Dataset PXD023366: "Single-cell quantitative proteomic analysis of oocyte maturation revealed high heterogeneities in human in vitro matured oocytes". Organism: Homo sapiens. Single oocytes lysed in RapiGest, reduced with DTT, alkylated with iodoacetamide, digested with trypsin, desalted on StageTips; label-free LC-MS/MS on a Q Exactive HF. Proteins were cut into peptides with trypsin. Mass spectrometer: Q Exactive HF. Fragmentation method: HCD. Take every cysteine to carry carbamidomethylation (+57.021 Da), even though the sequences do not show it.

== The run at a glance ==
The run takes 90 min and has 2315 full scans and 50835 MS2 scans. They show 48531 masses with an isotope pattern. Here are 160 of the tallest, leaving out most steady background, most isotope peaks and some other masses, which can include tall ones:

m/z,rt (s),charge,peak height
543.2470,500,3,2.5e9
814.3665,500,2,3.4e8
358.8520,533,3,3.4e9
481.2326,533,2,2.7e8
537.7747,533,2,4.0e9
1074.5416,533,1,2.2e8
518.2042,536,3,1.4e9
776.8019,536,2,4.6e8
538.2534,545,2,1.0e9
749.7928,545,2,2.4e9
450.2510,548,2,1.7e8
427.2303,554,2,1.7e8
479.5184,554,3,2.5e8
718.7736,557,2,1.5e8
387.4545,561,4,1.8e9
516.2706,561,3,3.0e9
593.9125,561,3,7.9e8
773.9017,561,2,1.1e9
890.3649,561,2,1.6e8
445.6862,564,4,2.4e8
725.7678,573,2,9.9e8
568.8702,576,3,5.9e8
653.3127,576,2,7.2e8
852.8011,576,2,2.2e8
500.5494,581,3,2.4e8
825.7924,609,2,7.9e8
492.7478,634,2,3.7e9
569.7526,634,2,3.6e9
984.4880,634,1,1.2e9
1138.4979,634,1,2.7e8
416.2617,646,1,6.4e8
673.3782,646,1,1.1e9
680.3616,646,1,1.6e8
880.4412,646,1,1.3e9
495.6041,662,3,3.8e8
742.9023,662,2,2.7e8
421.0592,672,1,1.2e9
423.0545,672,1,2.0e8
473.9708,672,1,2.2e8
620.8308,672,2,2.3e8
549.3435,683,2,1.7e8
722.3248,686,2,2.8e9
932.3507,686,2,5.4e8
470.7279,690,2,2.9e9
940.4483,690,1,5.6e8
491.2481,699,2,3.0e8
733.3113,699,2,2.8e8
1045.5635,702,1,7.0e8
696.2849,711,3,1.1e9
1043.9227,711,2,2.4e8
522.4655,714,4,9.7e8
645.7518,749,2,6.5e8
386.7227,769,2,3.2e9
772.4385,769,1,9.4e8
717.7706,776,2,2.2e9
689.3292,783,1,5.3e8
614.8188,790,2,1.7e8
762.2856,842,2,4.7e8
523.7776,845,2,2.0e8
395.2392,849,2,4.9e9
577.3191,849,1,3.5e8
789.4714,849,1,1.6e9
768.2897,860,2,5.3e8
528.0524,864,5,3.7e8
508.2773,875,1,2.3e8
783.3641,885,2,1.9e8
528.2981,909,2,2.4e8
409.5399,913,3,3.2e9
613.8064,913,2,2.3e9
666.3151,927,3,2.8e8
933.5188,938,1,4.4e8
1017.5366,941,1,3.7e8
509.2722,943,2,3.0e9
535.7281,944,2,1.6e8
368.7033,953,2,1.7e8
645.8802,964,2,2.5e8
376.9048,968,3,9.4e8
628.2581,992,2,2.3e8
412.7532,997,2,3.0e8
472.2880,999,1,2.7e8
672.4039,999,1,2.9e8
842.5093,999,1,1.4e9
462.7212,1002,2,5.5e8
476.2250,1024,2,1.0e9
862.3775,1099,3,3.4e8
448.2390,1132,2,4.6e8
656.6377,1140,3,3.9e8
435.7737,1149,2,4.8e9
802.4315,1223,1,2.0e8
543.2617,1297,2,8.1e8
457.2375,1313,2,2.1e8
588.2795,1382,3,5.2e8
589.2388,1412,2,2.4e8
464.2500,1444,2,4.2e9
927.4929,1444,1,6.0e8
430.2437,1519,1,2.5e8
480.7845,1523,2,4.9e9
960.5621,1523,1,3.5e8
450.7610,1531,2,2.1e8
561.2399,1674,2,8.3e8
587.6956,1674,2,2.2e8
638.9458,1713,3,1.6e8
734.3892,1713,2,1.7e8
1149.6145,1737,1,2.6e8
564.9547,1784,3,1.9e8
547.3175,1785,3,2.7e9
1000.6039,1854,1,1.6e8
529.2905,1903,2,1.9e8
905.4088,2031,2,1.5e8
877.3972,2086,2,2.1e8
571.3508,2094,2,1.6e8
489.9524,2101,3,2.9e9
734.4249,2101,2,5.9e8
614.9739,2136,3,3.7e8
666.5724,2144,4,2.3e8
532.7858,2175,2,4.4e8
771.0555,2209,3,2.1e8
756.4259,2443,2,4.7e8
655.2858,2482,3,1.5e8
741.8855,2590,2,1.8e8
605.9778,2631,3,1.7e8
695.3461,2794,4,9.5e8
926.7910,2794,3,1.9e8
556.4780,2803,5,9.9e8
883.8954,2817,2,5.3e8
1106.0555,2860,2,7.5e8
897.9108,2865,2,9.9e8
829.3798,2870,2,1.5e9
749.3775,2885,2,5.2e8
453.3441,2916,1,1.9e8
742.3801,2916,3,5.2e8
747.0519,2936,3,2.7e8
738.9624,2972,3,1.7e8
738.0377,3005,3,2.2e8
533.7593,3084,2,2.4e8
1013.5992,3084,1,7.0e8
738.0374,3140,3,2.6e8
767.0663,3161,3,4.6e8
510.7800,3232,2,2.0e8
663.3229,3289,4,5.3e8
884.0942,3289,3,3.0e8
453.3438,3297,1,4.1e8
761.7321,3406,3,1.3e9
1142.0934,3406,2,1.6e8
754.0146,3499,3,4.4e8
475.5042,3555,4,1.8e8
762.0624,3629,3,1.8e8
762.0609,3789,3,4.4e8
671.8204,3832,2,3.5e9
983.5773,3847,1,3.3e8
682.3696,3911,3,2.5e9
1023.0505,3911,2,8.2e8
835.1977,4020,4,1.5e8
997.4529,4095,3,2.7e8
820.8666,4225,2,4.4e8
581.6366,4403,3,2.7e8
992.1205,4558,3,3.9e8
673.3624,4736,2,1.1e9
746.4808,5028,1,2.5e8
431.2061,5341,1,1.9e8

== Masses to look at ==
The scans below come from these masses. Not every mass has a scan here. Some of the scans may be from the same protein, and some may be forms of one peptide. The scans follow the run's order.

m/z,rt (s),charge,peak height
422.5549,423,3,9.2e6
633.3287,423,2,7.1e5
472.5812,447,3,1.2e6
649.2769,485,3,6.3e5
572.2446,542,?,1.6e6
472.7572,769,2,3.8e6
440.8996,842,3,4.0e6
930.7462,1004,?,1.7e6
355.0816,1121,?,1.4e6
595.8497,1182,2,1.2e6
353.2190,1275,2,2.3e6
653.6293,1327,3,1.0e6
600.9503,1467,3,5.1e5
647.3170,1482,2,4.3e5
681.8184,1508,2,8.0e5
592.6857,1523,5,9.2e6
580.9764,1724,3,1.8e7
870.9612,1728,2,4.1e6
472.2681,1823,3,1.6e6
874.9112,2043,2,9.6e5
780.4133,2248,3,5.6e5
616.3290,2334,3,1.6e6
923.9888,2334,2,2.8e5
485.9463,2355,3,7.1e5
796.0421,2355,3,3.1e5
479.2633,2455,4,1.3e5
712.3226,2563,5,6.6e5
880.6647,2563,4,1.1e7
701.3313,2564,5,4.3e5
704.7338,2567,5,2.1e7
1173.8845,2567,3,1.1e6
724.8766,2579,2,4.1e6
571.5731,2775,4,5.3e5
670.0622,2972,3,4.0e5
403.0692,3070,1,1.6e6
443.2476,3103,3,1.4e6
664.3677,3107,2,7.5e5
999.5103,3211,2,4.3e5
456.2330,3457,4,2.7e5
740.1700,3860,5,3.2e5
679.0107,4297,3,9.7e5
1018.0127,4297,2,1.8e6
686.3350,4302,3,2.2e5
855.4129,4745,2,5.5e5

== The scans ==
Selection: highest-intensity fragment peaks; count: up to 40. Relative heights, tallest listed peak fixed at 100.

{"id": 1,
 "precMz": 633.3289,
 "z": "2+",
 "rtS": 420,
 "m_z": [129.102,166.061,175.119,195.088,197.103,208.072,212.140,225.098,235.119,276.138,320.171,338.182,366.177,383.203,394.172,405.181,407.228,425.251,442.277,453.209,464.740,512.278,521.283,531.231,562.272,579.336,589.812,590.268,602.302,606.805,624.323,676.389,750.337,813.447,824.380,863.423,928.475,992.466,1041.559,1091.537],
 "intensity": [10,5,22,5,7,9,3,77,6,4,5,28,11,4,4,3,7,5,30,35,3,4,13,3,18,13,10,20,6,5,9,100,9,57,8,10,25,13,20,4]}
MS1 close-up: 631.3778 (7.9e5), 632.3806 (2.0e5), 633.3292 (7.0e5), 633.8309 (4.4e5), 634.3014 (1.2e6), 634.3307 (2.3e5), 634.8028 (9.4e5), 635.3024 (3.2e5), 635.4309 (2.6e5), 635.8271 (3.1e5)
Ion assignments: 175.119 = y1 +R, 442.277 = y4 +PAV, 579.336 = y5 +H, 676.389 = y6 +P, 813.447 = y7 +H, 407.228 = y7^2, 928.475 = y8 +D, 464.740 = y8^2, 1041.559 = y9 +L, 521.283 = y9^2, 589.812 = y10^2 +H, 225.098 = b2 +SH, 338.182 = b3 +L, 453.209 = b4 +D, 590.268 = b5 +H, 824.380 = b7 +PH, 992.466 = b9 +PA, 1091.537 = b10 +V, 425.251 = y4-NH3, 512.278 = y9-H2O^2, 320.171 = b3-H2O, 197.103 = a2, 562.272 = a5, 624.323 = precursor-H2O^2, 235.119 = internal HP, 366.177 = internal HLD
Candidate: SHLDHPHPAVR
How sure: 99%

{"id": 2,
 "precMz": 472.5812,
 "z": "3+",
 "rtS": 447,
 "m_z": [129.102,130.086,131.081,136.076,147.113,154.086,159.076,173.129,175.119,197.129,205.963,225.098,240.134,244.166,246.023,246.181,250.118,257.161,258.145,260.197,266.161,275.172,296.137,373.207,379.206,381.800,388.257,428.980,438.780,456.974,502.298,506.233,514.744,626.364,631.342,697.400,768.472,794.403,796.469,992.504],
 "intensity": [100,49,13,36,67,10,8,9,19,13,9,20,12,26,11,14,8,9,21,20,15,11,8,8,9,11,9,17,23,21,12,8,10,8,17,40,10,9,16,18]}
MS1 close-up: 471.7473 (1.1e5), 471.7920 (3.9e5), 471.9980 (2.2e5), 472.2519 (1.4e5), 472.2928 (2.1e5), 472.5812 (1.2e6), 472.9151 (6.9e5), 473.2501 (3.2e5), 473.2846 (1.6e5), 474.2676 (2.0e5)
Ion assignments: 147.113 = y1 +K, 275.172 = y2 +Q, 388.257 = y3 +L, 502.298 = y4 +N, 631.342 = y5 +E, 794.403 = y6 +Y, 992.504 = y8 +PT, 159.076 = b2 +AS, 296.137 = b3 +H, 514.744 = b9^2, 129.102 = y1-H2O, 130.086 = y1-NH3, 257.161 = y2-H2O, 258.145 = y2-NH3, 506.233 = b9-NH3^2, 131.081 = a2, 136.076 = imm. Y
Candidate: ASHKPTYENLQK
How sure: 99%

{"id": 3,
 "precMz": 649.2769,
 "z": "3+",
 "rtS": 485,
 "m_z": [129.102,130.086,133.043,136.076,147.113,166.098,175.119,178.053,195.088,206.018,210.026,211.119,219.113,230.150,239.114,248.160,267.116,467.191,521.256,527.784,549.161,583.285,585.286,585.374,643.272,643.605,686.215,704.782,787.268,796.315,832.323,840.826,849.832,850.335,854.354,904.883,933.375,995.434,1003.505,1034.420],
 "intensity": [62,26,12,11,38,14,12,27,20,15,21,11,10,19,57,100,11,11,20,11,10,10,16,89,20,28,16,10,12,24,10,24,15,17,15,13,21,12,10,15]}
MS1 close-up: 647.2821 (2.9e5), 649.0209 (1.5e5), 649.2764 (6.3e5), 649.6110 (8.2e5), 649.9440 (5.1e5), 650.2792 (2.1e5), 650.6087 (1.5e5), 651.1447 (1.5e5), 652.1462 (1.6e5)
Ion assignments: 147.113 = y1 +K, 248.160 = y2 +T, 521.256 = y5 +GTD, 796.315 = y7 +CD, 933.375 = y8 +H, 1034.420 = y9 +T, 854.354 = y16^2, 904.883 = y17^2 +T, 239.114 = b2 +HT, 849.832 = b16^2, 129.102 = y1-H2O, 130.086 = y1-NH3, 230.150 = y2-H2O, 995.434 = b10-H2O, 840.826 = b16-H2O^2, 211.119 = a2, 643.272 = precursor-H2O^3, 643.605 = precursor-NH3^3, 133.043 = imm. C(cam), 850.335 = b16^2 iso1
Candidate: HTGNGATCLTHCDGTDTK
How sure: 99%

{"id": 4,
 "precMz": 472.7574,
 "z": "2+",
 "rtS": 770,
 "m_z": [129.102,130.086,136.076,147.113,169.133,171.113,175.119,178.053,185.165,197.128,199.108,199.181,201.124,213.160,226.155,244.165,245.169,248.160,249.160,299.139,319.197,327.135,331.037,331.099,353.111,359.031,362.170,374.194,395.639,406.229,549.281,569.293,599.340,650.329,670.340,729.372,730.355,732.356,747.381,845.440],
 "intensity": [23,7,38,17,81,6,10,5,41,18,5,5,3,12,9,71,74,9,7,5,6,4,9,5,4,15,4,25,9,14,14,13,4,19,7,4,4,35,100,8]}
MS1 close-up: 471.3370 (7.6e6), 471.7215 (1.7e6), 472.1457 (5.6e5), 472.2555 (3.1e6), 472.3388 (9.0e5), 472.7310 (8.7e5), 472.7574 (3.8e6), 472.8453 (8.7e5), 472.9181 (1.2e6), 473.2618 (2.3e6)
Ion assignments: 147.113 = y1 +K, 248.160 = y2 +T, 319.197 = y3 +A, 406.229 = y4 +S, 569.293 = y5 +Y, 732.356 = y6 +Y, 845.440 = y7 +L, 213.160 = b2 +VL, 129.102 = y1-H2O, 130.086 = y1-NH3, 185.165 = a2, 136.076 = imm. Y
Candidate: VLYYSATK
How sure: 99%

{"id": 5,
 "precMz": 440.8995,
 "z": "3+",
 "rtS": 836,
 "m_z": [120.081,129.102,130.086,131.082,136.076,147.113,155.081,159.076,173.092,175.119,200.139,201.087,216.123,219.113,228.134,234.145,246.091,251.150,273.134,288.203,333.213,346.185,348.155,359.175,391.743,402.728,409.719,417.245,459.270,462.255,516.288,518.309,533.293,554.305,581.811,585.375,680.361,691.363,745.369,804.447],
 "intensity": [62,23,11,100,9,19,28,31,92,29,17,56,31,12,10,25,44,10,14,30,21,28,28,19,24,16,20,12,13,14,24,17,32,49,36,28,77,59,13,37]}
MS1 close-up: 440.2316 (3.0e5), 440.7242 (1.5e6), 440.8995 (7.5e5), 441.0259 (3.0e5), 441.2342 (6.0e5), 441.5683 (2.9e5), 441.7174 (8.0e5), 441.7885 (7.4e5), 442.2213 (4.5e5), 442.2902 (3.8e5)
Ion assignments: 175.119 = y1 +R, 288.203 = y2 +L, 417.245 = y3 +E, 554.305 = y4 +H, 691.363 = y5 +H, 346.185 = y5^2, 804.447 = y6 +L, 402.728 = y6^2, 459.270 = y7^2 +I, 516.288 = y8^2 +N, 581.811 = y9^2 +M, 159.076 = b2 +SA, 131.082 = a2, 359.175 = internal MNI
Candidate: SAMNILHHELR
How sure: 99%

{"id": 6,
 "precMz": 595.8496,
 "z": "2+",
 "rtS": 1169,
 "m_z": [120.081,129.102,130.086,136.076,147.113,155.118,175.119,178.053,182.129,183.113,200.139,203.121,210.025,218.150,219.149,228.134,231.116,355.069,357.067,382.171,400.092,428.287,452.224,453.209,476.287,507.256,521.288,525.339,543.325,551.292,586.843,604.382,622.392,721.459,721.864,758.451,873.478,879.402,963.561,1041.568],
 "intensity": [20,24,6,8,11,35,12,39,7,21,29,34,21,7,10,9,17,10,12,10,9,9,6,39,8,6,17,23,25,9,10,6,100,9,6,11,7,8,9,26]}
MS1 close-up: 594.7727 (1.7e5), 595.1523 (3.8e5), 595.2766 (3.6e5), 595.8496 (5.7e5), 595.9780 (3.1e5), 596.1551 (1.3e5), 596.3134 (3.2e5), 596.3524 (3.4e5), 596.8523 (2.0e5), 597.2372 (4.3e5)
Ion assignments: 147.113 = y1 +K, 218.150 = y2 +A, 428.287 = y4 +PL, 525.339 = y5 +P, 622.392 = y6 +P, 721.459 = y7 +V, 963.561 = y10 +GNA, 228.134 = b2 +QV, 129.102 = y1-H2O, 130.086 = y1-NH3, 382.171 = b4-NH3, 452.224 = b5-H2O, 453.209 = b5-NH3, 551.292 = b6-H2O, 200.139 = a2, 586.843 = precursor-H2O^2, 476.287 = internal PPPLA
Candidate: QVGNAVPPPLAK
How sure: 99%

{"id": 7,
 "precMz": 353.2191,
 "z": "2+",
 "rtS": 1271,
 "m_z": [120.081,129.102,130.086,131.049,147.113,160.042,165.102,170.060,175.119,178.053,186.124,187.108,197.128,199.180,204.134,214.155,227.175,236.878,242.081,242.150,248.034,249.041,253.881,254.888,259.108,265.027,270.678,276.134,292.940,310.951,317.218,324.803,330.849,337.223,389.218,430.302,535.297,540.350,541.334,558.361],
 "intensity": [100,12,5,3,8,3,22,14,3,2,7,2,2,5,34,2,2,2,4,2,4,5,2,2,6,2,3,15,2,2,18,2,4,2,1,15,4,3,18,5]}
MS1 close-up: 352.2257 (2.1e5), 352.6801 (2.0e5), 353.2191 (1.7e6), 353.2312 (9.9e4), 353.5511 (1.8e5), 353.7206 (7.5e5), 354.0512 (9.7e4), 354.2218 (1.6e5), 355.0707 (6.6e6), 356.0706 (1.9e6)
Ion assignments: 147.113 = y1 +K, 317.218 = y3 +GI, 430.302 = y4 +L, 276.134 = b3 +GFA, 389.218 = b4 +L, 129.102 = y1-H2O, 130.086 = y1-NH3, 242.150 = internal ALG, 120.081 = imm. F
Candidate: GFALGIK
How sure: 55%
Close rivals: FGALGIK 10%; GFALIGK 5%
Two adjacent residues could be the other way round.

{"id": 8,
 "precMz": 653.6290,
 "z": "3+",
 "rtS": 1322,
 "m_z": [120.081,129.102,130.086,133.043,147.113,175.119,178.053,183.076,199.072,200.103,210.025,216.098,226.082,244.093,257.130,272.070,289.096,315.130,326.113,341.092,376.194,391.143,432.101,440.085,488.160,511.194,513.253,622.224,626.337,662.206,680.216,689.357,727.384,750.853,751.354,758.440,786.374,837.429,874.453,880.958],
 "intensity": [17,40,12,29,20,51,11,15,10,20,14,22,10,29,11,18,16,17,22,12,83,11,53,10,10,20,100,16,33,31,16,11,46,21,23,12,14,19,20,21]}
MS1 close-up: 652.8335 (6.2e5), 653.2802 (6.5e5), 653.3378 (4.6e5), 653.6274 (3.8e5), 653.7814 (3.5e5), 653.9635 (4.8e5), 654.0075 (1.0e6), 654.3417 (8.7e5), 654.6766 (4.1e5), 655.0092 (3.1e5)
Ion assignments: 175.119 = y1 +R, 750.853 = y14^2, 786.374 = y15^2 +A, 120.081 = imm. F, 133.043 = imm. C(cam), 751.354 = y14^2 iso1
Candidate: GDNTAGCTSAGPHFNPLSR
How sure: 60%

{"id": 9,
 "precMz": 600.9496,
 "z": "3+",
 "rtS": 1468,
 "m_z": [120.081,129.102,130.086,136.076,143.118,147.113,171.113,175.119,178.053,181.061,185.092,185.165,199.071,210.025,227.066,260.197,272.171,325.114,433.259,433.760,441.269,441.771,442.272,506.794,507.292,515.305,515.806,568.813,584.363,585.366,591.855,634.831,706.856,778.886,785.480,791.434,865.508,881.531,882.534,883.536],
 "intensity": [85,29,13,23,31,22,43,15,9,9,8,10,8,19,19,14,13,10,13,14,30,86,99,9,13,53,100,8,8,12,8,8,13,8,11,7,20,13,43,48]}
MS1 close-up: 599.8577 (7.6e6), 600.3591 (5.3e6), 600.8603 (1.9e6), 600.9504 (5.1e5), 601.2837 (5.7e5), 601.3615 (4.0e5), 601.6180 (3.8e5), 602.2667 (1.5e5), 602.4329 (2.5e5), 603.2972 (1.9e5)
Ion assignments: 147.113 = y1 +K, 260.197 = y2 +I, 791.434 = y7, 634.831 = y11^2, 706.856 = y13^2 +GS, 778.886 = y15^2 +GS, 129.102 = y1-H2O, 130.086 = y1-NH3, 227.066 = b2-H2O, 136.076 = imm. Y
Candidate: EDGSGSAYDKESMAIIK
How sure: 90%

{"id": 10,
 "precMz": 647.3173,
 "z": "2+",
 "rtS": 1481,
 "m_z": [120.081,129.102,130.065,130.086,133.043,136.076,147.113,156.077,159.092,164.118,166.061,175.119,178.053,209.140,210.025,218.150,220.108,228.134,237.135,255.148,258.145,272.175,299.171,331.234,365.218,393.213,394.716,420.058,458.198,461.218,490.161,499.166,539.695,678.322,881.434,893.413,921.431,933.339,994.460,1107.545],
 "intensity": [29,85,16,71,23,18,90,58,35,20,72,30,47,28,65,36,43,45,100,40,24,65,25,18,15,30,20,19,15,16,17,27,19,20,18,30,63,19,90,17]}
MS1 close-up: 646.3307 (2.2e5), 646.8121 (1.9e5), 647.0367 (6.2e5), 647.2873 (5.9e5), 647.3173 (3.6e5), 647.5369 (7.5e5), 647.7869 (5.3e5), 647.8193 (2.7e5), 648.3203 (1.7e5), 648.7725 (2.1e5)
Ion assignments: 175.119 = y1 +R, 678.322 = y5, 893.413 = y7 +SQ, 994.460 = y8 +T, 1107.545 = y9 +L, 272.175 = a2, 133.043 = imm. C(cam), 159.092 = imm. W
Candidate: WLTSQTCEIR
How sure: 95%

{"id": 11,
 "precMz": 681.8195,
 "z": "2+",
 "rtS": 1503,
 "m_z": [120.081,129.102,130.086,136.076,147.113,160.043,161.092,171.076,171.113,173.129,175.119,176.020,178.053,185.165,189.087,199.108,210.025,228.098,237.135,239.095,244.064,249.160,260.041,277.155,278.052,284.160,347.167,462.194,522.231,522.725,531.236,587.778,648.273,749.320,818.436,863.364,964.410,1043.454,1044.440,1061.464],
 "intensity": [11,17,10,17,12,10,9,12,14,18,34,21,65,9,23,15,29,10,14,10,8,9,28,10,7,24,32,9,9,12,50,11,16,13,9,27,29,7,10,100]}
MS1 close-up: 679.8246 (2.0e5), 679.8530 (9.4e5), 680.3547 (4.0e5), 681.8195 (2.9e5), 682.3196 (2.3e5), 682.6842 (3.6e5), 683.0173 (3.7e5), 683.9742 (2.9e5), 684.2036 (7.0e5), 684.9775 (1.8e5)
Ion assignments: 175.119 = y1 +R, 347.167 = y3 +GD, 462.194 = y4 +D, 648.273 = y5 +W, 749.320 = y6 +T, 863.364 = y7 +N, 964.410 = y8 +T, 1061.464 = y9 +P, 531.236 = y9^2, 587.778 = y10^2 +L, 189.087 = b2 +TS, 1043.454 = y9-H2O, 1044.440 = y9-NH3, 522.231 = y9-H2O^2, 522.725 = y9-NH3^2, 171.076 = b2-H2O, 284.160 = b3-H2O, 161.092 = a2, 171.113 = internal PT-CO, 199.108 = internal PT
Candidate: TSLPTNTWDGDR
How sure: 99%

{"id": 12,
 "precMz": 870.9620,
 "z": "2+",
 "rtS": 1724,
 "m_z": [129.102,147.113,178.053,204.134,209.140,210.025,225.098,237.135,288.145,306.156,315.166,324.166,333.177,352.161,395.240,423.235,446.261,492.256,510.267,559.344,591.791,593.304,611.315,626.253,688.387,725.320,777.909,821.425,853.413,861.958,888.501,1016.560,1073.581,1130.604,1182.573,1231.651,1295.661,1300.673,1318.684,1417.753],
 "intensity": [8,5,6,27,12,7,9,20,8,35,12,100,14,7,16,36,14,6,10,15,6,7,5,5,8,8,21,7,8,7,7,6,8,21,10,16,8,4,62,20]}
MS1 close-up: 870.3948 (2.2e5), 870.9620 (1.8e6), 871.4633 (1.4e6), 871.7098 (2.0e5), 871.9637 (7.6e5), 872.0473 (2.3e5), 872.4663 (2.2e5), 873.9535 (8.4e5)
Ion assignments: 147.113 = y1 +K, 204.134 = y2 +G, 333.177 = y3 +E, 446.261 = y4 +L, 559.344 = y5 +L, 688.387 = y6 +E, 888.501 = y8 +SL, 1016.560 = y10 +GA, 1073.581 = y11 +G, 1130.604 = y12 +G, 1231.651 = y13 +T, 1318.684 = y14 +S, 1417.753 = y15 +V, 777.909 = y16^2 +H, 821.425 = y17^2 +S, 324.166 = b3 +VSH, 423.235 = b4 +V, 510.267 = b5 +S, 611.315 = b6 +T, 853.413 = b10, 1182.573 = b13 +SLE, 591.791 = b13^2, 1295.661 = b14 +L, 129.102 = y1-H2O, 315.166 = y3-H2O, 1300.673 = y14-H2O, 306.156 = b3-H2O, 492.256 = b5-H2O, 593.304 = b6-H2O, 395.240 = a4, 861.958 = precursor-H2O^2, 209.140 = internal HV-CO, 225.098 = internal SH, 237.135 = internal HV
Candidate: VSHVSTGGGASLELLEGK
How sure: 99%

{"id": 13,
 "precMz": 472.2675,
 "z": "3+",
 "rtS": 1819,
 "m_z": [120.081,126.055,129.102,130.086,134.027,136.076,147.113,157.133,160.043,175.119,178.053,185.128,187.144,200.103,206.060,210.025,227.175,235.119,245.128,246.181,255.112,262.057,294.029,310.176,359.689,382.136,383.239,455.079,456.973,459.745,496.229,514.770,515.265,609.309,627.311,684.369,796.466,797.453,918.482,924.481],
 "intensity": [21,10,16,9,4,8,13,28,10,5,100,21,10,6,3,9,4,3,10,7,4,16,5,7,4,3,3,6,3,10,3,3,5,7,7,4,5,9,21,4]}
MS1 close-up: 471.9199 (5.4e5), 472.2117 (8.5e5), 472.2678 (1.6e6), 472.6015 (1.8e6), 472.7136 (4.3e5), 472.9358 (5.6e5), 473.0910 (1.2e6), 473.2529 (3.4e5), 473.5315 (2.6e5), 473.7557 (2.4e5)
Ion assignments: 147.113 = y1 +K, 310.176 = y2 +Y, 684.369 = y5 +NFI, 918.482 = y7 +PH, 459.745 = y7^2, 185.128 = b2 +LA, 129.102 = y1-H2O, 130.086 = y1-NH3, 515.265 = y8-NH3^2, 157.133 = a2, 496.229 = internal PHNF, 609.309 = internal PHNFI, 120.081 = imm. F, 136.076 = imm. Y
Candidate: LALAQPHNFIYK
How sure: 90%

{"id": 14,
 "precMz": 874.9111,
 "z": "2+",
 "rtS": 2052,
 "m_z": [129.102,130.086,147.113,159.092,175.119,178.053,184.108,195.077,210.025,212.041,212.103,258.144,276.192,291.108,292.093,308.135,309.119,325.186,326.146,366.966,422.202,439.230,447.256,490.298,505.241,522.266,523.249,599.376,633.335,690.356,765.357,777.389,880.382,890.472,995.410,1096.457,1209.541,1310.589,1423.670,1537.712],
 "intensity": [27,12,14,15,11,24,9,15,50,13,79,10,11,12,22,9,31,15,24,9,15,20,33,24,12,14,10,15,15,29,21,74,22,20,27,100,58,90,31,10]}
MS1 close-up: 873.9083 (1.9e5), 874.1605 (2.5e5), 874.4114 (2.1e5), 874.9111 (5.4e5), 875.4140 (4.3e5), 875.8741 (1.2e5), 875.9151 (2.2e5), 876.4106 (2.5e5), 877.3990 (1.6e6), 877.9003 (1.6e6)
Ion assignments: 175.119 = y1 +R, 490.298 = y4 +TIT, 765.357 = y6 +CD, 880.382 = y7 +D, 995.410 = y8 +D, 1096.457 = y9 +T, 1209.541 = y10 +I, 1310.589 = y11 +T, 1423.670 = y12 +L, 1537.712 = y13 +N, 212.103 = b2 +NP, 326.146 = b3 +N, 439.230 = b4 +L, 195.077 = b2-NH3, 308.135 = b3-H2O, 309.119 = b3-NH3, 422.202 = b4-NH3, 522.266 = b5-H2O, 523.249 = b5-NH3, 184.108 = a2, 325.186 = internal PNL
Candidate: NPNLTITDDCDTITR
How sure: 99%

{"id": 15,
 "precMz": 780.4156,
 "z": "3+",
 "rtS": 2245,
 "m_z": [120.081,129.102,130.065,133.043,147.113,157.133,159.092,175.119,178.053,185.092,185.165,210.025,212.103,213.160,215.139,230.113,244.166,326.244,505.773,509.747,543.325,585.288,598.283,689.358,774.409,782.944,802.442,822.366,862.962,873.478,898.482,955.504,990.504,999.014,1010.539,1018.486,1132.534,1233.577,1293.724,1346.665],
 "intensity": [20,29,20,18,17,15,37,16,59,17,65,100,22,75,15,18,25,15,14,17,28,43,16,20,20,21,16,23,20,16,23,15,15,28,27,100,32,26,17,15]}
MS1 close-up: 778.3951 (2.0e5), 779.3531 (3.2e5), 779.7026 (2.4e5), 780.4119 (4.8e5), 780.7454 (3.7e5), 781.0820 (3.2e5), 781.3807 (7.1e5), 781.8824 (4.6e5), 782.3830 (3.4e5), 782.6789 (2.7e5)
Ion assignments: 147.113 = y1 +K, 689.358 = y6, 802.442 = y7 +I, 873.478 = y8 +A, 1010.539 = y9 +H, 505.773 = y9^2, 1293.724 = y12 +GLI, 782.944 = y15^2 +GTI, 862.962 = y16^2 +C, 898.482 = y17^2 +A, 955.504 = y18^2 +N, 999.014 = y19^2 +S, 230.113 = b2 +QT, 129.102 = y1-H2O, 990.504 = y19-NH3^2, 212.103 = b2-H2O, 598.283 = b6-NH3, 774.409 = precursor-H2O^3, 133.043 = imm. C(cam)
Candidate: QTISNACGTIGLIHAIANNKDK
How sure: 90%

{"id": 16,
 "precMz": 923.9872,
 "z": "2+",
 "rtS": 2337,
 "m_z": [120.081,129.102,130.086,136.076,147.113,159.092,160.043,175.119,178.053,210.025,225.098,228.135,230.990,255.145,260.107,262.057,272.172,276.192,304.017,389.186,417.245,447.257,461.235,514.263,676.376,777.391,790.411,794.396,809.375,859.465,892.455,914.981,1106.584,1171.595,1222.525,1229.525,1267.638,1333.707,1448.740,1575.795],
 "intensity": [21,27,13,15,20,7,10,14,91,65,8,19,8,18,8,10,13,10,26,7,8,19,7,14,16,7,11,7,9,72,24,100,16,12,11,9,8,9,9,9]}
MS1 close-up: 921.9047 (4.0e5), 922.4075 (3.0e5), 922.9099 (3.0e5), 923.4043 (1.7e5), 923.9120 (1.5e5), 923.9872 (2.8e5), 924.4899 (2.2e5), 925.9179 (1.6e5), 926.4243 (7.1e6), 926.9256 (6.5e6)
Ion assignments: 175.119 = y1 +R, 272.172 = y2 +P, 676.376 = y5 +IYQ, 892.455 = y7 +SE, 1106.584 = y9 +TI, 1333.707 = y11 +QV, 1448.740 = y12 +D, 859.465 = y14^2 +LR, 514.263 = b4, 1171.595 = b10, 1575.795 = b13 +IYQ, 255.145 = y2-NH3, 914.981 = precursor-H2O^2, 228.135 = internal QV, 136.076 = imm. Y
Candidate: ELRDQVTISEIYQPR
How sure: 99%

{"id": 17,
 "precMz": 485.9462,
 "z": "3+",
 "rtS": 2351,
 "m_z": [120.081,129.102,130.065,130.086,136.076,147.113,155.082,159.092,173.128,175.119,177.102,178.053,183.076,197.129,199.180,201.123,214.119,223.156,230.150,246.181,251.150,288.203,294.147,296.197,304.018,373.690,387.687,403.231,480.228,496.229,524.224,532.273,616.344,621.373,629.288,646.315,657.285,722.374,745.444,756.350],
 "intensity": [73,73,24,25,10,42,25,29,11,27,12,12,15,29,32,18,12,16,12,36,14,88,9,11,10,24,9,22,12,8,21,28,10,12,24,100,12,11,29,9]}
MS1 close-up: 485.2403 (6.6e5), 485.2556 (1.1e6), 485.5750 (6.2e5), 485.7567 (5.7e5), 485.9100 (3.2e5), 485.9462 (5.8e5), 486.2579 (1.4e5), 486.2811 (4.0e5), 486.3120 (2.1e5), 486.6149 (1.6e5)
Ion assignments: 147.113 = y1 +K, 246.181 = y2 +V, 722.374 = y6, 621.373 = b5, 129.102 = y1-H2O, 130.086 = y1-NH3, 120.081 = imm. F
Candidate: KLLEHLFDVDVK
How sure: 90%

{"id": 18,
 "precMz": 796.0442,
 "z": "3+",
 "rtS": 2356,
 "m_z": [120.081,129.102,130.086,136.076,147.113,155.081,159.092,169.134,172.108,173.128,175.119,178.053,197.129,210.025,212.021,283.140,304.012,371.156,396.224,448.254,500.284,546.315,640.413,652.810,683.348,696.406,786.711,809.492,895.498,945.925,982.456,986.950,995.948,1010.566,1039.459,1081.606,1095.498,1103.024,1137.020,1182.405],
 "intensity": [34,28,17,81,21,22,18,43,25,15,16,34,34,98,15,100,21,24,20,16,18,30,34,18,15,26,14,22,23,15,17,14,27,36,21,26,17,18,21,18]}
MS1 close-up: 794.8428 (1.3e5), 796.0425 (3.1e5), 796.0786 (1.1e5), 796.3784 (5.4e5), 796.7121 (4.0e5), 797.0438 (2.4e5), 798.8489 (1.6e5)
Ion assignments: no assignments
Candidate: none found

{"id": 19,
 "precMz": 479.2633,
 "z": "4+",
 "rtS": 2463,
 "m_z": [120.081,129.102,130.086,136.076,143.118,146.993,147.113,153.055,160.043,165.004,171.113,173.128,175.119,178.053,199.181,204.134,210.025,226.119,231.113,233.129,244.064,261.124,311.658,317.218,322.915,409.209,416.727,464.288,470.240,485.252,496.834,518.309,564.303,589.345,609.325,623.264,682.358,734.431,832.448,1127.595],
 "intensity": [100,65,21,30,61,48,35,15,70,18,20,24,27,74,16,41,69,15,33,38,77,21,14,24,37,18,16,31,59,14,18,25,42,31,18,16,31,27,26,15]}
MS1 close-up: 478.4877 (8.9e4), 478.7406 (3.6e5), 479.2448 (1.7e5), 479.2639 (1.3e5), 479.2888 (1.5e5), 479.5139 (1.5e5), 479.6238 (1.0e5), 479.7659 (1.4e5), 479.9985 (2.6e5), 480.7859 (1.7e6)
Ion assignments: 175.119 = y1 +R, 485.252 = y3 +FY, 311.658 = y4^2 +H, 832.448 = y6 +PL, 416.727 = y6^2, 1127.595 = y9 +PPT, 564.303 = y9^2, 171.113 = b2 +AV, 143.118 = a2, 120.081 = imm. F, 136.076 = imm. Y
Candidate: AVPYLDKPPTPLHFYR
How sure: 90%

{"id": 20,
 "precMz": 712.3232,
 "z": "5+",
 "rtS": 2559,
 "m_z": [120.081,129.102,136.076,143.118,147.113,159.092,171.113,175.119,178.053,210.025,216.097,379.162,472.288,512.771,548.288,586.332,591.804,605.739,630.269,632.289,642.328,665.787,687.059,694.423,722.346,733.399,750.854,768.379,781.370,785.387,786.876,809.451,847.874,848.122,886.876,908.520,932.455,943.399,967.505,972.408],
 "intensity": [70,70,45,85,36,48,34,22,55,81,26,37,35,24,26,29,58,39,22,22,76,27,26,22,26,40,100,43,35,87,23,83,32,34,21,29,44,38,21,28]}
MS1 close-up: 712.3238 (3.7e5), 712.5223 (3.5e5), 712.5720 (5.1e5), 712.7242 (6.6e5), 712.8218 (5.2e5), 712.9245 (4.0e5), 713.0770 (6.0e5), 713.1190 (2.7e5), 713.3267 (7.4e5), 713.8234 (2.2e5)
Ion assignments: 175.119 = y1 +R, 472.288 = y4 +PLS, 586.332 = y5 +N, 733.399 = y6 +F, 967.505 = y8 +PH, 512.771 = y9^2 +G, 548.288 = y10^2 +A, 591.804 = y11^2 +S, 642.328 = y12^2 +T, 722.346 = y13^2 +C, 750.854 = y14^2 +G, 171.113 = b2 +GL, 943.399 = b17^2, 143.118 = a2, 216.097 = internal NT, 120.081 = imm. F
Candidate: GLTEGLHGFHVHEFGDNTAGCTSAGPHFNPLSR, carrying a potassium ion in place of a proton (+37.956 Da) at an undetermined site
How sure: 40%

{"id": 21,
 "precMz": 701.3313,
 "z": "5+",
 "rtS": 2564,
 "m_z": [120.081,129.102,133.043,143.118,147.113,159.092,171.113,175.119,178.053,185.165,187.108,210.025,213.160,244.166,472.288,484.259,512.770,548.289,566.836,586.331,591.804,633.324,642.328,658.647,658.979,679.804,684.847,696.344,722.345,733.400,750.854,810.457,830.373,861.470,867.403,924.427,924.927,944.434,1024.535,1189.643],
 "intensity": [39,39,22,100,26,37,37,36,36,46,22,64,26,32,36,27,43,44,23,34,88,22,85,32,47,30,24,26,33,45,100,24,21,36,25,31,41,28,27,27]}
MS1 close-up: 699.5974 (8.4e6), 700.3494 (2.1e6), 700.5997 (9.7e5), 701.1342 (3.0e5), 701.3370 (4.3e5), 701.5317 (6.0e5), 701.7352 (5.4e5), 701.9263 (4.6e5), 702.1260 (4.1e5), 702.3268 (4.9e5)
Ion assignments: 175.119 = y1 +R, 472.288 = y4 +PLS, 586.331 = y5 +N, 733.400 = y6 +F, 484.259 = y8^2 +PH, 1024.535 = y9 +G, 512.770 = y9^2, 548.289 = y10^2 +A, 591.804 = y11^2 +S, 642.328 = y12^2 +T, 722.345 = y13^2 +C, 750.854 = y14^2 +G, 171.113 = b2 +GL, 867.403 = b16^2, 633.324 = y12-H2O^2, 143.118 = a2, 244.166 = a3, 120.081 = imm. F, 133.043 = imm. C(cam)
Candidate: GLTEGLHGFHVHEFGDN[Ammonia-loss]TAGCTSAGPHFNPLSR
How sure: 30%

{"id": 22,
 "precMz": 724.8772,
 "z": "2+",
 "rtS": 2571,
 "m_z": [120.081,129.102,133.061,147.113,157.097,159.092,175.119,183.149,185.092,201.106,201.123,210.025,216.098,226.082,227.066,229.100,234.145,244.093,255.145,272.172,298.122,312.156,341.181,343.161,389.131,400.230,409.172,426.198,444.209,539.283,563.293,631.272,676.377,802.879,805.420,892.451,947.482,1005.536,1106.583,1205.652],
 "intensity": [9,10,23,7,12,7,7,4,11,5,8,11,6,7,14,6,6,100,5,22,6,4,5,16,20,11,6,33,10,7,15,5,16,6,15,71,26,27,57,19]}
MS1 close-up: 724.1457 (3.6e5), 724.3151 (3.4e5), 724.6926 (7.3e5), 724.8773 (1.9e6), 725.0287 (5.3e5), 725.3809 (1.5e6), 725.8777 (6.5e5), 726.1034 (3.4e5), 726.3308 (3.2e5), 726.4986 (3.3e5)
Compared with scan 16, this peptide measures about 398.22 Da lighter. Shared peaks include that scan's y1, y2, y5, y7 and y9.
Ion assignments: 175.119 = y1 +R, 272.172 = y2 +P, 400.230 = y3 +Q, 563.293 = y4 +Y, 676.377 = y5 +I, 805.420 = y6 +E, 892.451 = y7 +S, 1005.536 = y8 +I, 1106.583 = y9 +T, 1205.652 = y10 +V, 244.093 = b2 +DQ, 343.161 = b3 +V, 444.209 = b4 +T, 255.145 = y2-NH3, 226.082 = b2-H2O, 227.066 = b2-NH3, 426.198 = b4-H2O, 539.283 = b5-H2O, 216.098 = a2, 201.123 = internal VT
Candidate: DQVTISEIYQPR
How sure: 99%

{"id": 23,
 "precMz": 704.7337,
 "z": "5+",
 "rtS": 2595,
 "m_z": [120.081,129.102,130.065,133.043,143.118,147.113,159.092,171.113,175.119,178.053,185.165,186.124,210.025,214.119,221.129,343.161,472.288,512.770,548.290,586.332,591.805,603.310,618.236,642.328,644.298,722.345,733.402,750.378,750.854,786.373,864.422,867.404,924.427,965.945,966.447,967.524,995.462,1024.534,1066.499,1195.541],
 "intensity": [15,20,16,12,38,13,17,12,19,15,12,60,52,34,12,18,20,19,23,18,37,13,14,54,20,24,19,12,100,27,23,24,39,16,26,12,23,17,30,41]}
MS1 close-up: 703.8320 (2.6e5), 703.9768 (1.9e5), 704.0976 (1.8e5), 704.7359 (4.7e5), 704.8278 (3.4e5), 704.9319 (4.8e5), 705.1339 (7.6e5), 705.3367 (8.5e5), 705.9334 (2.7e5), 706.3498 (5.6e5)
Ion assignments: 175.119 = y1 +R, 472.288 = y4 +PLS, 586.332 = y5 +N, 733.402 = y6 +F, 1024.534 = y9 +GPH, 512.770 = y9^2, 548.290 = y10^2 +A, 591.805 = y11^2 +S, 642.328 = y12^2 +T, 722.345 = y13^2 +C, 750.854 = y14^2 +G, 786.373 = y15^2 +A, 171.113 = b2 +GL, 867.404 = b16^2, 924.427 = b17^2 +N, 965.945 = b18-H2O^2, 966.447 = b18-NH3^2, 143.118 = a2, 120.081 = imm. F, 133.043 = imm. C(cam)
Candidate: GLTEGLHGFHVHEFGDNTAGCTSAGPHFNPLSR
How sure: 90%
Probably mixed in: NVEAMNFADIER/2 at m/z 704.84, with 214.119 = b2, 343.161 = b3, 603.310 = y5, 750.378 = y6, 864.422 = y7, 995.462 = y8, 1066.499 = y9, 1195.541 = y10

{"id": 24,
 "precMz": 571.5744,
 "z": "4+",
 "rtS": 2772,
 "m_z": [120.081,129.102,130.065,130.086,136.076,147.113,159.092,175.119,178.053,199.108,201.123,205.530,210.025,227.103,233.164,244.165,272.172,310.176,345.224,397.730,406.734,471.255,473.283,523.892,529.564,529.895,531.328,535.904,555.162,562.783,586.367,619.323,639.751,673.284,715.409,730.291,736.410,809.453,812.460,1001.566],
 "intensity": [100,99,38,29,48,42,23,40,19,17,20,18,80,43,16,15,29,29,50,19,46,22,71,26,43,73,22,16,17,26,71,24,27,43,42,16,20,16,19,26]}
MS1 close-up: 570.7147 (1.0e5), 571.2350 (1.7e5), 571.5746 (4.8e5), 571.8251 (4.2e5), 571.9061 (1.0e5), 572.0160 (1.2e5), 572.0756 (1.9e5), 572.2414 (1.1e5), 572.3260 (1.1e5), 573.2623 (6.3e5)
Ion assignments: 175.119 = y1 +R, 345.224 = y3 +AV, 473.283 = y4 +Q, 586.367 = y5 +L, 715.409 = y6 +E, 812.460 = y7 +P, 406.734 = y7^2, 531.328 = b5, 1001.566 = b9, 736.410 = b14^2, 397.730 = y7-H2O^2, 120.081 = imm. F
Candidate: KFGVVLDEIKPSSAPELQAVR
How sure: 90%

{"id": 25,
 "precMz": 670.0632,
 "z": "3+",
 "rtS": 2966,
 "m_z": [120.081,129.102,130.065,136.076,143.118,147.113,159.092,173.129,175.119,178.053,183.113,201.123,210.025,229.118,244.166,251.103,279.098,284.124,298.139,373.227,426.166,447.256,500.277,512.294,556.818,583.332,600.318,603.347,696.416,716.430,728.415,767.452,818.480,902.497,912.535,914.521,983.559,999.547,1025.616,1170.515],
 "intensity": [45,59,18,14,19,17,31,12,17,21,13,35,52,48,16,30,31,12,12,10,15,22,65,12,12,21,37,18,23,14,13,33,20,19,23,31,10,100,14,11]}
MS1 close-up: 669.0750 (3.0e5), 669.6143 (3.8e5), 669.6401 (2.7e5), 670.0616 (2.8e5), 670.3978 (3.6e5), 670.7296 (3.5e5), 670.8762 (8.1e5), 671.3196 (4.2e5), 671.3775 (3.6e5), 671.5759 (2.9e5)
Ion assignments: 147.113 = y1 +K, 244.166 = y2 +P, 600.318 = y5 +PVC, 728.415 = y6 +K, 912.535 = y8 +AI, 1025.616 = y9 +I, 818.480 = y15^2, 373.227 = b3 +KML, 983.559 = b9, 129.102 = y1-H2O, 696.416 = b13-NH3^2
Candidate: KMLPEASLLIAIKPVCPK
How sure: 90%
Probably mixed in: EVLPGEIVEISR/2 at m/z 670.88, with 175.119 = y1, 229.118 = b2, 603.347 = y5, 716.430 = y6, 902.497 = y8, 999.547 = y9

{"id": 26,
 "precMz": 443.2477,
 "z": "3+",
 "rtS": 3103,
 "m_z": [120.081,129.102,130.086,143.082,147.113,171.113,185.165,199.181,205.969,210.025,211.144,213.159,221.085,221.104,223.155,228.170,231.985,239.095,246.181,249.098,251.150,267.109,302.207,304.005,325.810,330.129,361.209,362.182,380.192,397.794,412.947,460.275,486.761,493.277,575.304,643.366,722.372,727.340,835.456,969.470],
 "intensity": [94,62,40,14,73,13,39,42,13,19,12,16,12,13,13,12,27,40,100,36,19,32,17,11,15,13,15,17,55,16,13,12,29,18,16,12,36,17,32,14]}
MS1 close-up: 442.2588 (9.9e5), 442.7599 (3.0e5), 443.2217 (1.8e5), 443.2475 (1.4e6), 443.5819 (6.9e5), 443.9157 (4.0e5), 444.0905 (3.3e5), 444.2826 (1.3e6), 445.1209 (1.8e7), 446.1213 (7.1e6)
Relative to scan 17, this peptide measures about 128.10 Da lighter. Recurring here: that scan's y1, y2 and y6. Shifted by that mass: scan 17's b5 to 493.277 (b4 here).
Ion assignments: 147.113 = y1 +K, 246.181 = y2 +V, 361.209 = y3 +D, 460.275 = y4 +V, 575.304 = y5 +D, 722.372 = y6 +F, 835.456 = y7 +L, 486.761 = y8^2 +H, 493.277 = b4, 129.102 = y1-H2O, 130.086 = y1-NH3, 228.170 = y2-H2O, 199.181 = a2, 223.155 = internal HL-CO, 249.098 = internal EH-H2O, 251.150 = internal HL, 267.109 = internal EH, 330.129 = internal DVD, 362.182 = internal LEH-H2O, 380.192 = internal LEH, 120.081 = imm. F
Candidate: LLEHLFDVDVK
How sure: 99%

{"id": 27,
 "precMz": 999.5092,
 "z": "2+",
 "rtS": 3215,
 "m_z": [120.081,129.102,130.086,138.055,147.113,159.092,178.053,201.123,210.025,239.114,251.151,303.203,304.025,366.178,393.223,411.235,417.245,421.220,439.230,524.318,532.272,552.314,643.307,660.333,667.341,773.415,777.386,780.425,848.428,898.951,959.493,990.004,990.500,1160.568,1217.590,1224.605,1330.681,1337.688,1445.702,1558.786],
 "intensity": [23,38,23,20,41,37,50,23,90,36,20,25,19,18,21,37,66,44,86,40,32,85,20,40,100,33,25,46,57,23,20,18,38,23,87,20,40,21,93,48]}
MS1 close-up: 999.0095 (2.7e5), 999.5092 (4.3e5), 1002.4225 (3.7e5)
Ion assignments: 147.113 = y1 +K, 303.203 = y3 +GV, 417.245 = y4 +N, 532.272 = y5 +D, 660.333 = y6 +Q, 773.415 = y7 +L, 959.493 = y8 +W, 1160.568 = y10 +SN, 1217.590 = y11 +G, 1330.681 = y12 +L, 1445.702 = y13 +D, 1558.786 = y14 +L, 848.428 = y15^2 +H, 898.951 = y16^2 +T, 201.123 = b2 +SL, 439.230 = b4 +TH, 552.314 = b5 +L, 667.341 = b6 +D, 780.425 = b7 +L, 1224.605 = b11, 1337.688 = b12 +L, 129.102 = y1-H2O, 130.086 = y1-NH3, 643.307 = y6-NH3, 421.220 = b4-H2O, 411.235 = a4, 524.318 = a5, 990.004 = precursor-H2O^2, 990.500 = precursor-NH3^2, 239.114 = internal TH, 251.151 = internal HL, 366.178 = internal HLD, 159.092 = imm. W
Candidate: SLTHLDLGSNWLQDNGVK at M+1
How sure: 99%

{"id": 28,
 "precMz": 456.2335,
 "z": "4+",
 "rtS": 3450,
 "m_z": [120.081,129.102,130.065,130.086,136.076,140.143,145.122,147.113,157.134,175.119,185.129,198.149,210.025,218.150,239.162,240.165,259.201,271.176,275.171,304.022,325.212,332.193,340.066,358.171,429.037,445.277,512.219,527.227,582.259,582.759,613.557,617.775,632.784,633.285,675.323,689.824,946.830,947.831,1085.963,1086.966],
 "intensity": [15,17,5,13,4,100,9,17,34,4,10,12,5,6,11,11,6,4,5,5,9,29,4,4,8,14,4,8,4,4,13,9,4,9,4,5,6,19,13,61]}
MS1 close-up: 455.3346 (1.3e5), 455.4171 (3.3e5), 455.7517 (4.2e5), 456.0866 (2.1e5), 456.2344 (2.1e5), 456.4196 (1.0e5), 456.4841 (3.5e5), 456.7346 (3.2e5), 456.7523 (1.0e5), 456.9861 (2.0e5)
Ion assignments: 147.113 = y1 +K, 218.150 = y2 +A, 275.171 = y3 +G, 332.193 = y4 +G, 445.277 = y5 +L, 185.129 = b2 +AL, 632.784 = b11^2, 129.102 = y1-H2O, 130.086 = y1-NH3, 157.134 = a2, 120.081 = imm. F
Candidate: ALESPERPFLAILGGAK, carrying an iron(III) ion in place of three protons (+52.911 Da) at an undetermined site
How sure: 40%

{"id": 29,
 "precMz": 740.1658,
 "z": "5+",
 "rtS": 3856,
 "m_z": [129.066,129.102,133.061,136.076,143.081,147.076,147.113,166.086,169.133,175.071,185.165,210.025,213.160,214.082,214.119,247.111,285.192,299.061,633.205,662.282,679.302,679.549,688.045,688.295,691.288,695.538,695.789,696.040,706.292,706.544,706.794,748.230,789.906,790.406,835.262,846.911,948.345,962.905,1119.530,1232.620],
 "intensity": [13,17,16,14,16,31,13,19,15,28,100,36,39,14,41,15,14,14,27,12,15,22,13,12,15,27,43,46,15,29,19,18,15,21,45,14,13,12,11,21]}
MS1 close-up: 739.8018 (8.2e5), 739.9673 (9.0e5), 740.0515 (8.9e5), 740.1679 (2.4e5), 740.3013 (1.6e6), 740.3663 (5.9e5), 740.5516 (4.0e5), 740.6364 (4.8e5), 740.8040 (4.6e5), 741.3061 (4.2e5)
Ion assignments: 147.113 = y1 +K, 789.906 = y14^2, 143.081 = b2 +AA, 214.119 = b3 +A, 129.102 = y1-H2O, 846.911 = y15-NH3^2, 790.406 = y14^2 iso1
Candidate: AAAVPVEFQEHHLSEVQN[Deamidated]MASEEKLEQVLSSMK
How sure: 30%
Close rivals: AAAVPVEFQEHHLSEVQNMASEEKLEQVLSSMK at M+1 20%; AAAVPVEFQEHHLSEVQ[Deamidated]NMASEEKLEQVLSSMK 5%; AAAVPVEFQ[Deamidated]EHHLSEVQNMASEEKLEQVLSSMK 5%

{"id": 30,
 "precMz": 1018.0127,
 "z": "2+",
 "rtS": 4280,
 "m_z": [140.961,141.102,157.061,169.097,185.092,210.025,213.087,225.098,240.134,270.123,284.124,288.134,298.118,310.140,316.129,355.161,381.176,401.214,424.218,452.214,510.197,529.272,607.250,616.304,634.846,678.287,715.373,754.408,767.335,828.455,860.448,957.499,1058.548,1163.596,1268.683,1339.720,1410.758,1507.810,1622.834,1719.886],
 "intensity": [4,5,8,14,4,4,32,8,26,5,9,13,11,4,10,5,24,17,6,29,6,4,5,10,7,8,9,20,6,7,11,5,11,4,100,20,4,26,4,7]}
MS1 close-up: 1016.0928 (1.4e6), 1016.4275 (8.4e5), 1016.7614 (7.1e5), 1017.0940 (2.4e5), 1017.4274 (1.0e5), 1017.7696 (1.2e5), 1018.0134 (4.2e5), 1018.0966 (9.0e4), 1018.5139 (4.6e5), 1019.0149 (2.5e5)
Ion assignments: 401.214 = y3 +PER, 529.272 = y4 +Q, 616.304 = y5 +S, 715.373 = y6 +V, 828.455 = y7 +I, 957.499 = y8 +E, 1058.548 = y9 +T, 1268.683 = y11 +PI, 634.846 = y11^2, 1339.720 = y12 +A, 1410.758 = y13 +A, 1507.810 = y14 +P, 754.408 = y14^2, 1622.834 = y15 +D, 1719.886 = y16 +P, 860.448 = y16^2, 316.129 = b2 +EW, 767.335 = b7, 298.118 = b2-H2O, 510.197 = b4-H2O, 607.250 = b5-H2O, 678.287 = b6-H2O, 288.134 = a2, 141.102 = internal PA-CO, 169.097 = internal PA, 185.092 = internal PD-CO, 213.087 = internal PD, 240.134 = internal PAA, 284.124 = internal DPA, 310.140 = internal PDP, 355.161 = internal QPE, 381.176 = internal PDPA, 452.214 = internal PDPAA
Candidate: EWPDPAAPITEIVSQPER
How sure: 99%

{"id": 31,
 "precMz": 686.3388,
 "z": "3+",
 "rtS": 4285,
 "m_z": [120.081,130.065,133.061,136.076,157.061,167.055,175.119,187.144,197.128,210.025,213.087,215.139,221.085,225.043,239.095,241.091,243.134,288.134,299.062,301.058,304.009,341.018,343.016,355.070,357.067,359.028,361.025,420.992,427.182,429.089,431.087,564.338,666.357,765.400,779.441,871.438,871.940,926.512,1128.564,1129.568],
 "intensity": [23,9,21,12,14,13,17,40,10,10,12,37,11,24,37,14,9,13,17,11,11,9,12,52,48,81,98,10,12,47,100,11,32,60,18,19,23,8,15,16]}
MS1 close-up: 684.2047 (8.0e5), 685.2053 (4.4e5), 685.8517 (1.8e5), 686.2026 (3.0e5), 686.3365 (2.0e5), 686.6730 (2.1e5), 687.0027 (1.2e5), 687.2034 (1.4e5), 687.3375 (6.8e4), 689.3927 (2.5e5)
Ion assignments: no assignments
Candidate: not identified

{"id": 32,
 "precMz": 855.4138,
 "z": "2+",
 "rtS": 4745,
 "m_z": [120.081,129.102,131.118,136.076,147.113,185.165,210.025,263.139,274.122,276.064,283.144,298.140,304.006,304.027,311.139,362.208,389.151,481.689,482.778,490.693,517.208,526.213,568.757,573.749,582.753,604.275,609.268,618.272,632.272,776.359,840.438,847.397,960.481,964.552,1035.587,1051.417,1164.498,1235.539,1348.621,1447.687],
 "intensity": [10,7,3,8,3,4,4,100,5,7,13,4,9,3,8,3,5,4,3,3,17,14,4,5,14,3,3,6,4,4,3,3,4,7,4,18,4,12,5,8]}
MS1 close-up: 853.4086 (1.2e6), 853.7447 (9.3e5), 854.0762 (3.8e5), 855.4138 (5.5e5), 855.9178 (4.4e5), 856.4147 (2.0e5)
Ion assignments: 263.139 = y2 +PF, 362.208 = y3 +V, 276.064 = b2 +DC, 389.151 = b3 +I, 632.272 = b5 +KD, 490.693 = b8^2 +CTS, 1051.417 = b9 +A, 526.213 = b9^2, 1164.498 = b10 +L, 582.753 = b10^2, 1235.539 = b11 +A, 618.272 = b11^2, 1348.621 = b12 +L, 1447.687 = b13 +V, 481.689 = b8-H2O^2, 517.208 = b9-H2O^2, 573.749 = b10-H2O^2, 609.268 = b11-H2O^2, 604.275 = a5, 274.122 = internal CI, 120.081 = imm. F
Candidate: DCIKDCTSALALVPF
How sure: 99%

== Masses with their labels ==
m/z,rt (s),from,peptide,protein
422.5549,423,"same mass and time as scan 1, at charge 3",SHLDHPHPAVR,NLRP4
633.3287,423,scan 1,SHLDHPHPAVR,NLRP4
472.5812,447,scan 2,ASHKPTYENLQK,OARD1
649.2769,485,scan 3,HTGNGATCLTHCDGTDTK,NTAN1
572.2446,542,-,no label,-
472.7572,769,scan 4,VLYYSATK,DNMT1
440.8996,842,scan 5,SAMNILHHELR,NLRP14
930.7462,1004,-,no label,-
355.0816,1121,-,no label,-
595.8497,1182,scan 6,QVGNAVPPPLAK,DNMT1
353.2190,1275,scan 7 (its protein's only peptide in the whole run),GFALGIK (uncertain),"TXNRD2, if the peptide is right (rests on one peptide)"
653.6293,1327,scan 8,GDNTAGCTSAGPHFNPLSR (uncertain),"SOD1, if the peptide is right"
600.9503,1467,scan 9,EDGSGSAYDKESMAIIK,RRAGC
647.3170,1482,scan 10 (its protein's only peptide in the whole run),WLTSQTCEIR,WDCP (rests on one peptide)
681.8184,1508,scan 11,TSLPTNTWDGDR,NLRP14
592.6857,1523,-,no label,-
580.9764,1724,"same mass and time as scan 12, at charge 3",VSHVSTGGGASLELLEGK,PGK1 (or a close relative)
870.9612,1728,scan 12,VSHVSTGGGASLELLEGK,PGK1 (or a close relative)
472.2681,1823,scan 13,LALAQPHNFIYK,FBXW12
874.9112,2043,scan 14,NPNLTITDDCDTITR,NLRP4
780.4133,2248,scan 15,QTISNACGTIGLIHAIANNKDK,UCHL3
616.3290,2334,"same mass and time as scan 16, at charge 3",ELRDQVTISEIYQPR,NLRP4
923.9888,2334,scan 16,ELRDQVTISEIYQPR,NLRP4
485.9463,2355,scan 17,KLLEHLFDVDVK,NLRP14
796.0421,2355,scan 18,no label,-
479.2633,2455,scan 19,AVPYLDKPPTPLHFYR,JMJD7 (or a close relative)
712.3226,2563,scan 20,GLTEGLHGFHVHEFGDNTAGCTSAGPHFNPLSR with a potassium ion in place of a proton (+37.956 Da) (unlocalised) (only a guess),"SOD1, if the peptide is right"
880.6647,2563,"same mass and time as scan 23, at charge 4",GLTEGLHGFHVHEFGDNTAGCTSAGPHFNPLSR,SOD1
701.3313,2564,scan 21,GLTEGLHGFHVHEFGDN[Ammonia-loss]TAGCTSAGPHFNPLSR (only a guess),"SOD1, if the peptide is right"
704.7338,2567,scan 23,GLTEGLHGFHVHEFGDNTAGCTSAGPHFNPLSR,SOD1
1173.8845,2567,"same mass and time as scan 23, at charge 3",GLTEGLHGFHVHEFGDNTAGCTSAGPHFNPLSR,SOD1
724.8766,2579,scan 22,DQVTISEIYQPR,NLRP4
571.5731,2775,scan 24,KFGVVLDEIKPSSAPELQAVR,COPE
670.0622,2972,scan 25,KMLPEASLLIAIKPVCPK,NLRP4
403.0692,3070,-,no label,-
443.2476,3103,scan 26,LLEHLFDVDVK,NLRP14
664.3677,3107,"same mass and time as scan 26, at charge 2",LLEHLFDVDVK,NLRP14
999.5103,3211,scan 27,SLTHLDLGSNWLQDNGVK at M+1,NLRP14
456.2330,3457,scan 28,"ALESPERPFLAILGGAK and an iron(III) ion in place of three protons (+52.911 Da), position not fixed by the fragments (only a guess)","PGK1, if the peptide is right"
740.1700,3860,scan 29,AAAVPVEFQEHHLSEVQN[Deamidated]MASEEKLEQVLSSMK (only a guess),"IDH3B, if the peptide is right"
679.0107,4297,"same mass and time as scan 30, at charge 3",EWPDPAAPITEIVSQPER,NLRP4
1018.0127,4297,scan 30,EWPDPAAPITEIVSQPER,NLRP4
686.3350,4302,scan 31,no label,-
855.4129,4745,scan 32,DCIKDCTSALALVPF,TOMM34

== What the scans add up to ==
- Scans 1, 14, 16, 22, 25 and 30: 6 peptides of NACHT, LRR and PYD domains-containing protein 4 (NLRP4, Q96MN2). These scans cover residues 208-225, 268-300, 468-478 and 977-991 of its 994 residues.
- Scans 4 and 6: 2 peptides of DNA (cytosine-5)-methyltransferase 1 (DNMT1, P26358). These scans cover residues 921-928 and 1575-1586 of its 1616 residues.
- Scans 5, 11, 17, 26 and 27: 5 peptides of NACHT, LRR and PYD domains-containing protein 14 (NLRP14, Q86W24). These scans cover residues 160-171, 646-657, 688-698 and 901-918 of its 1093 residues.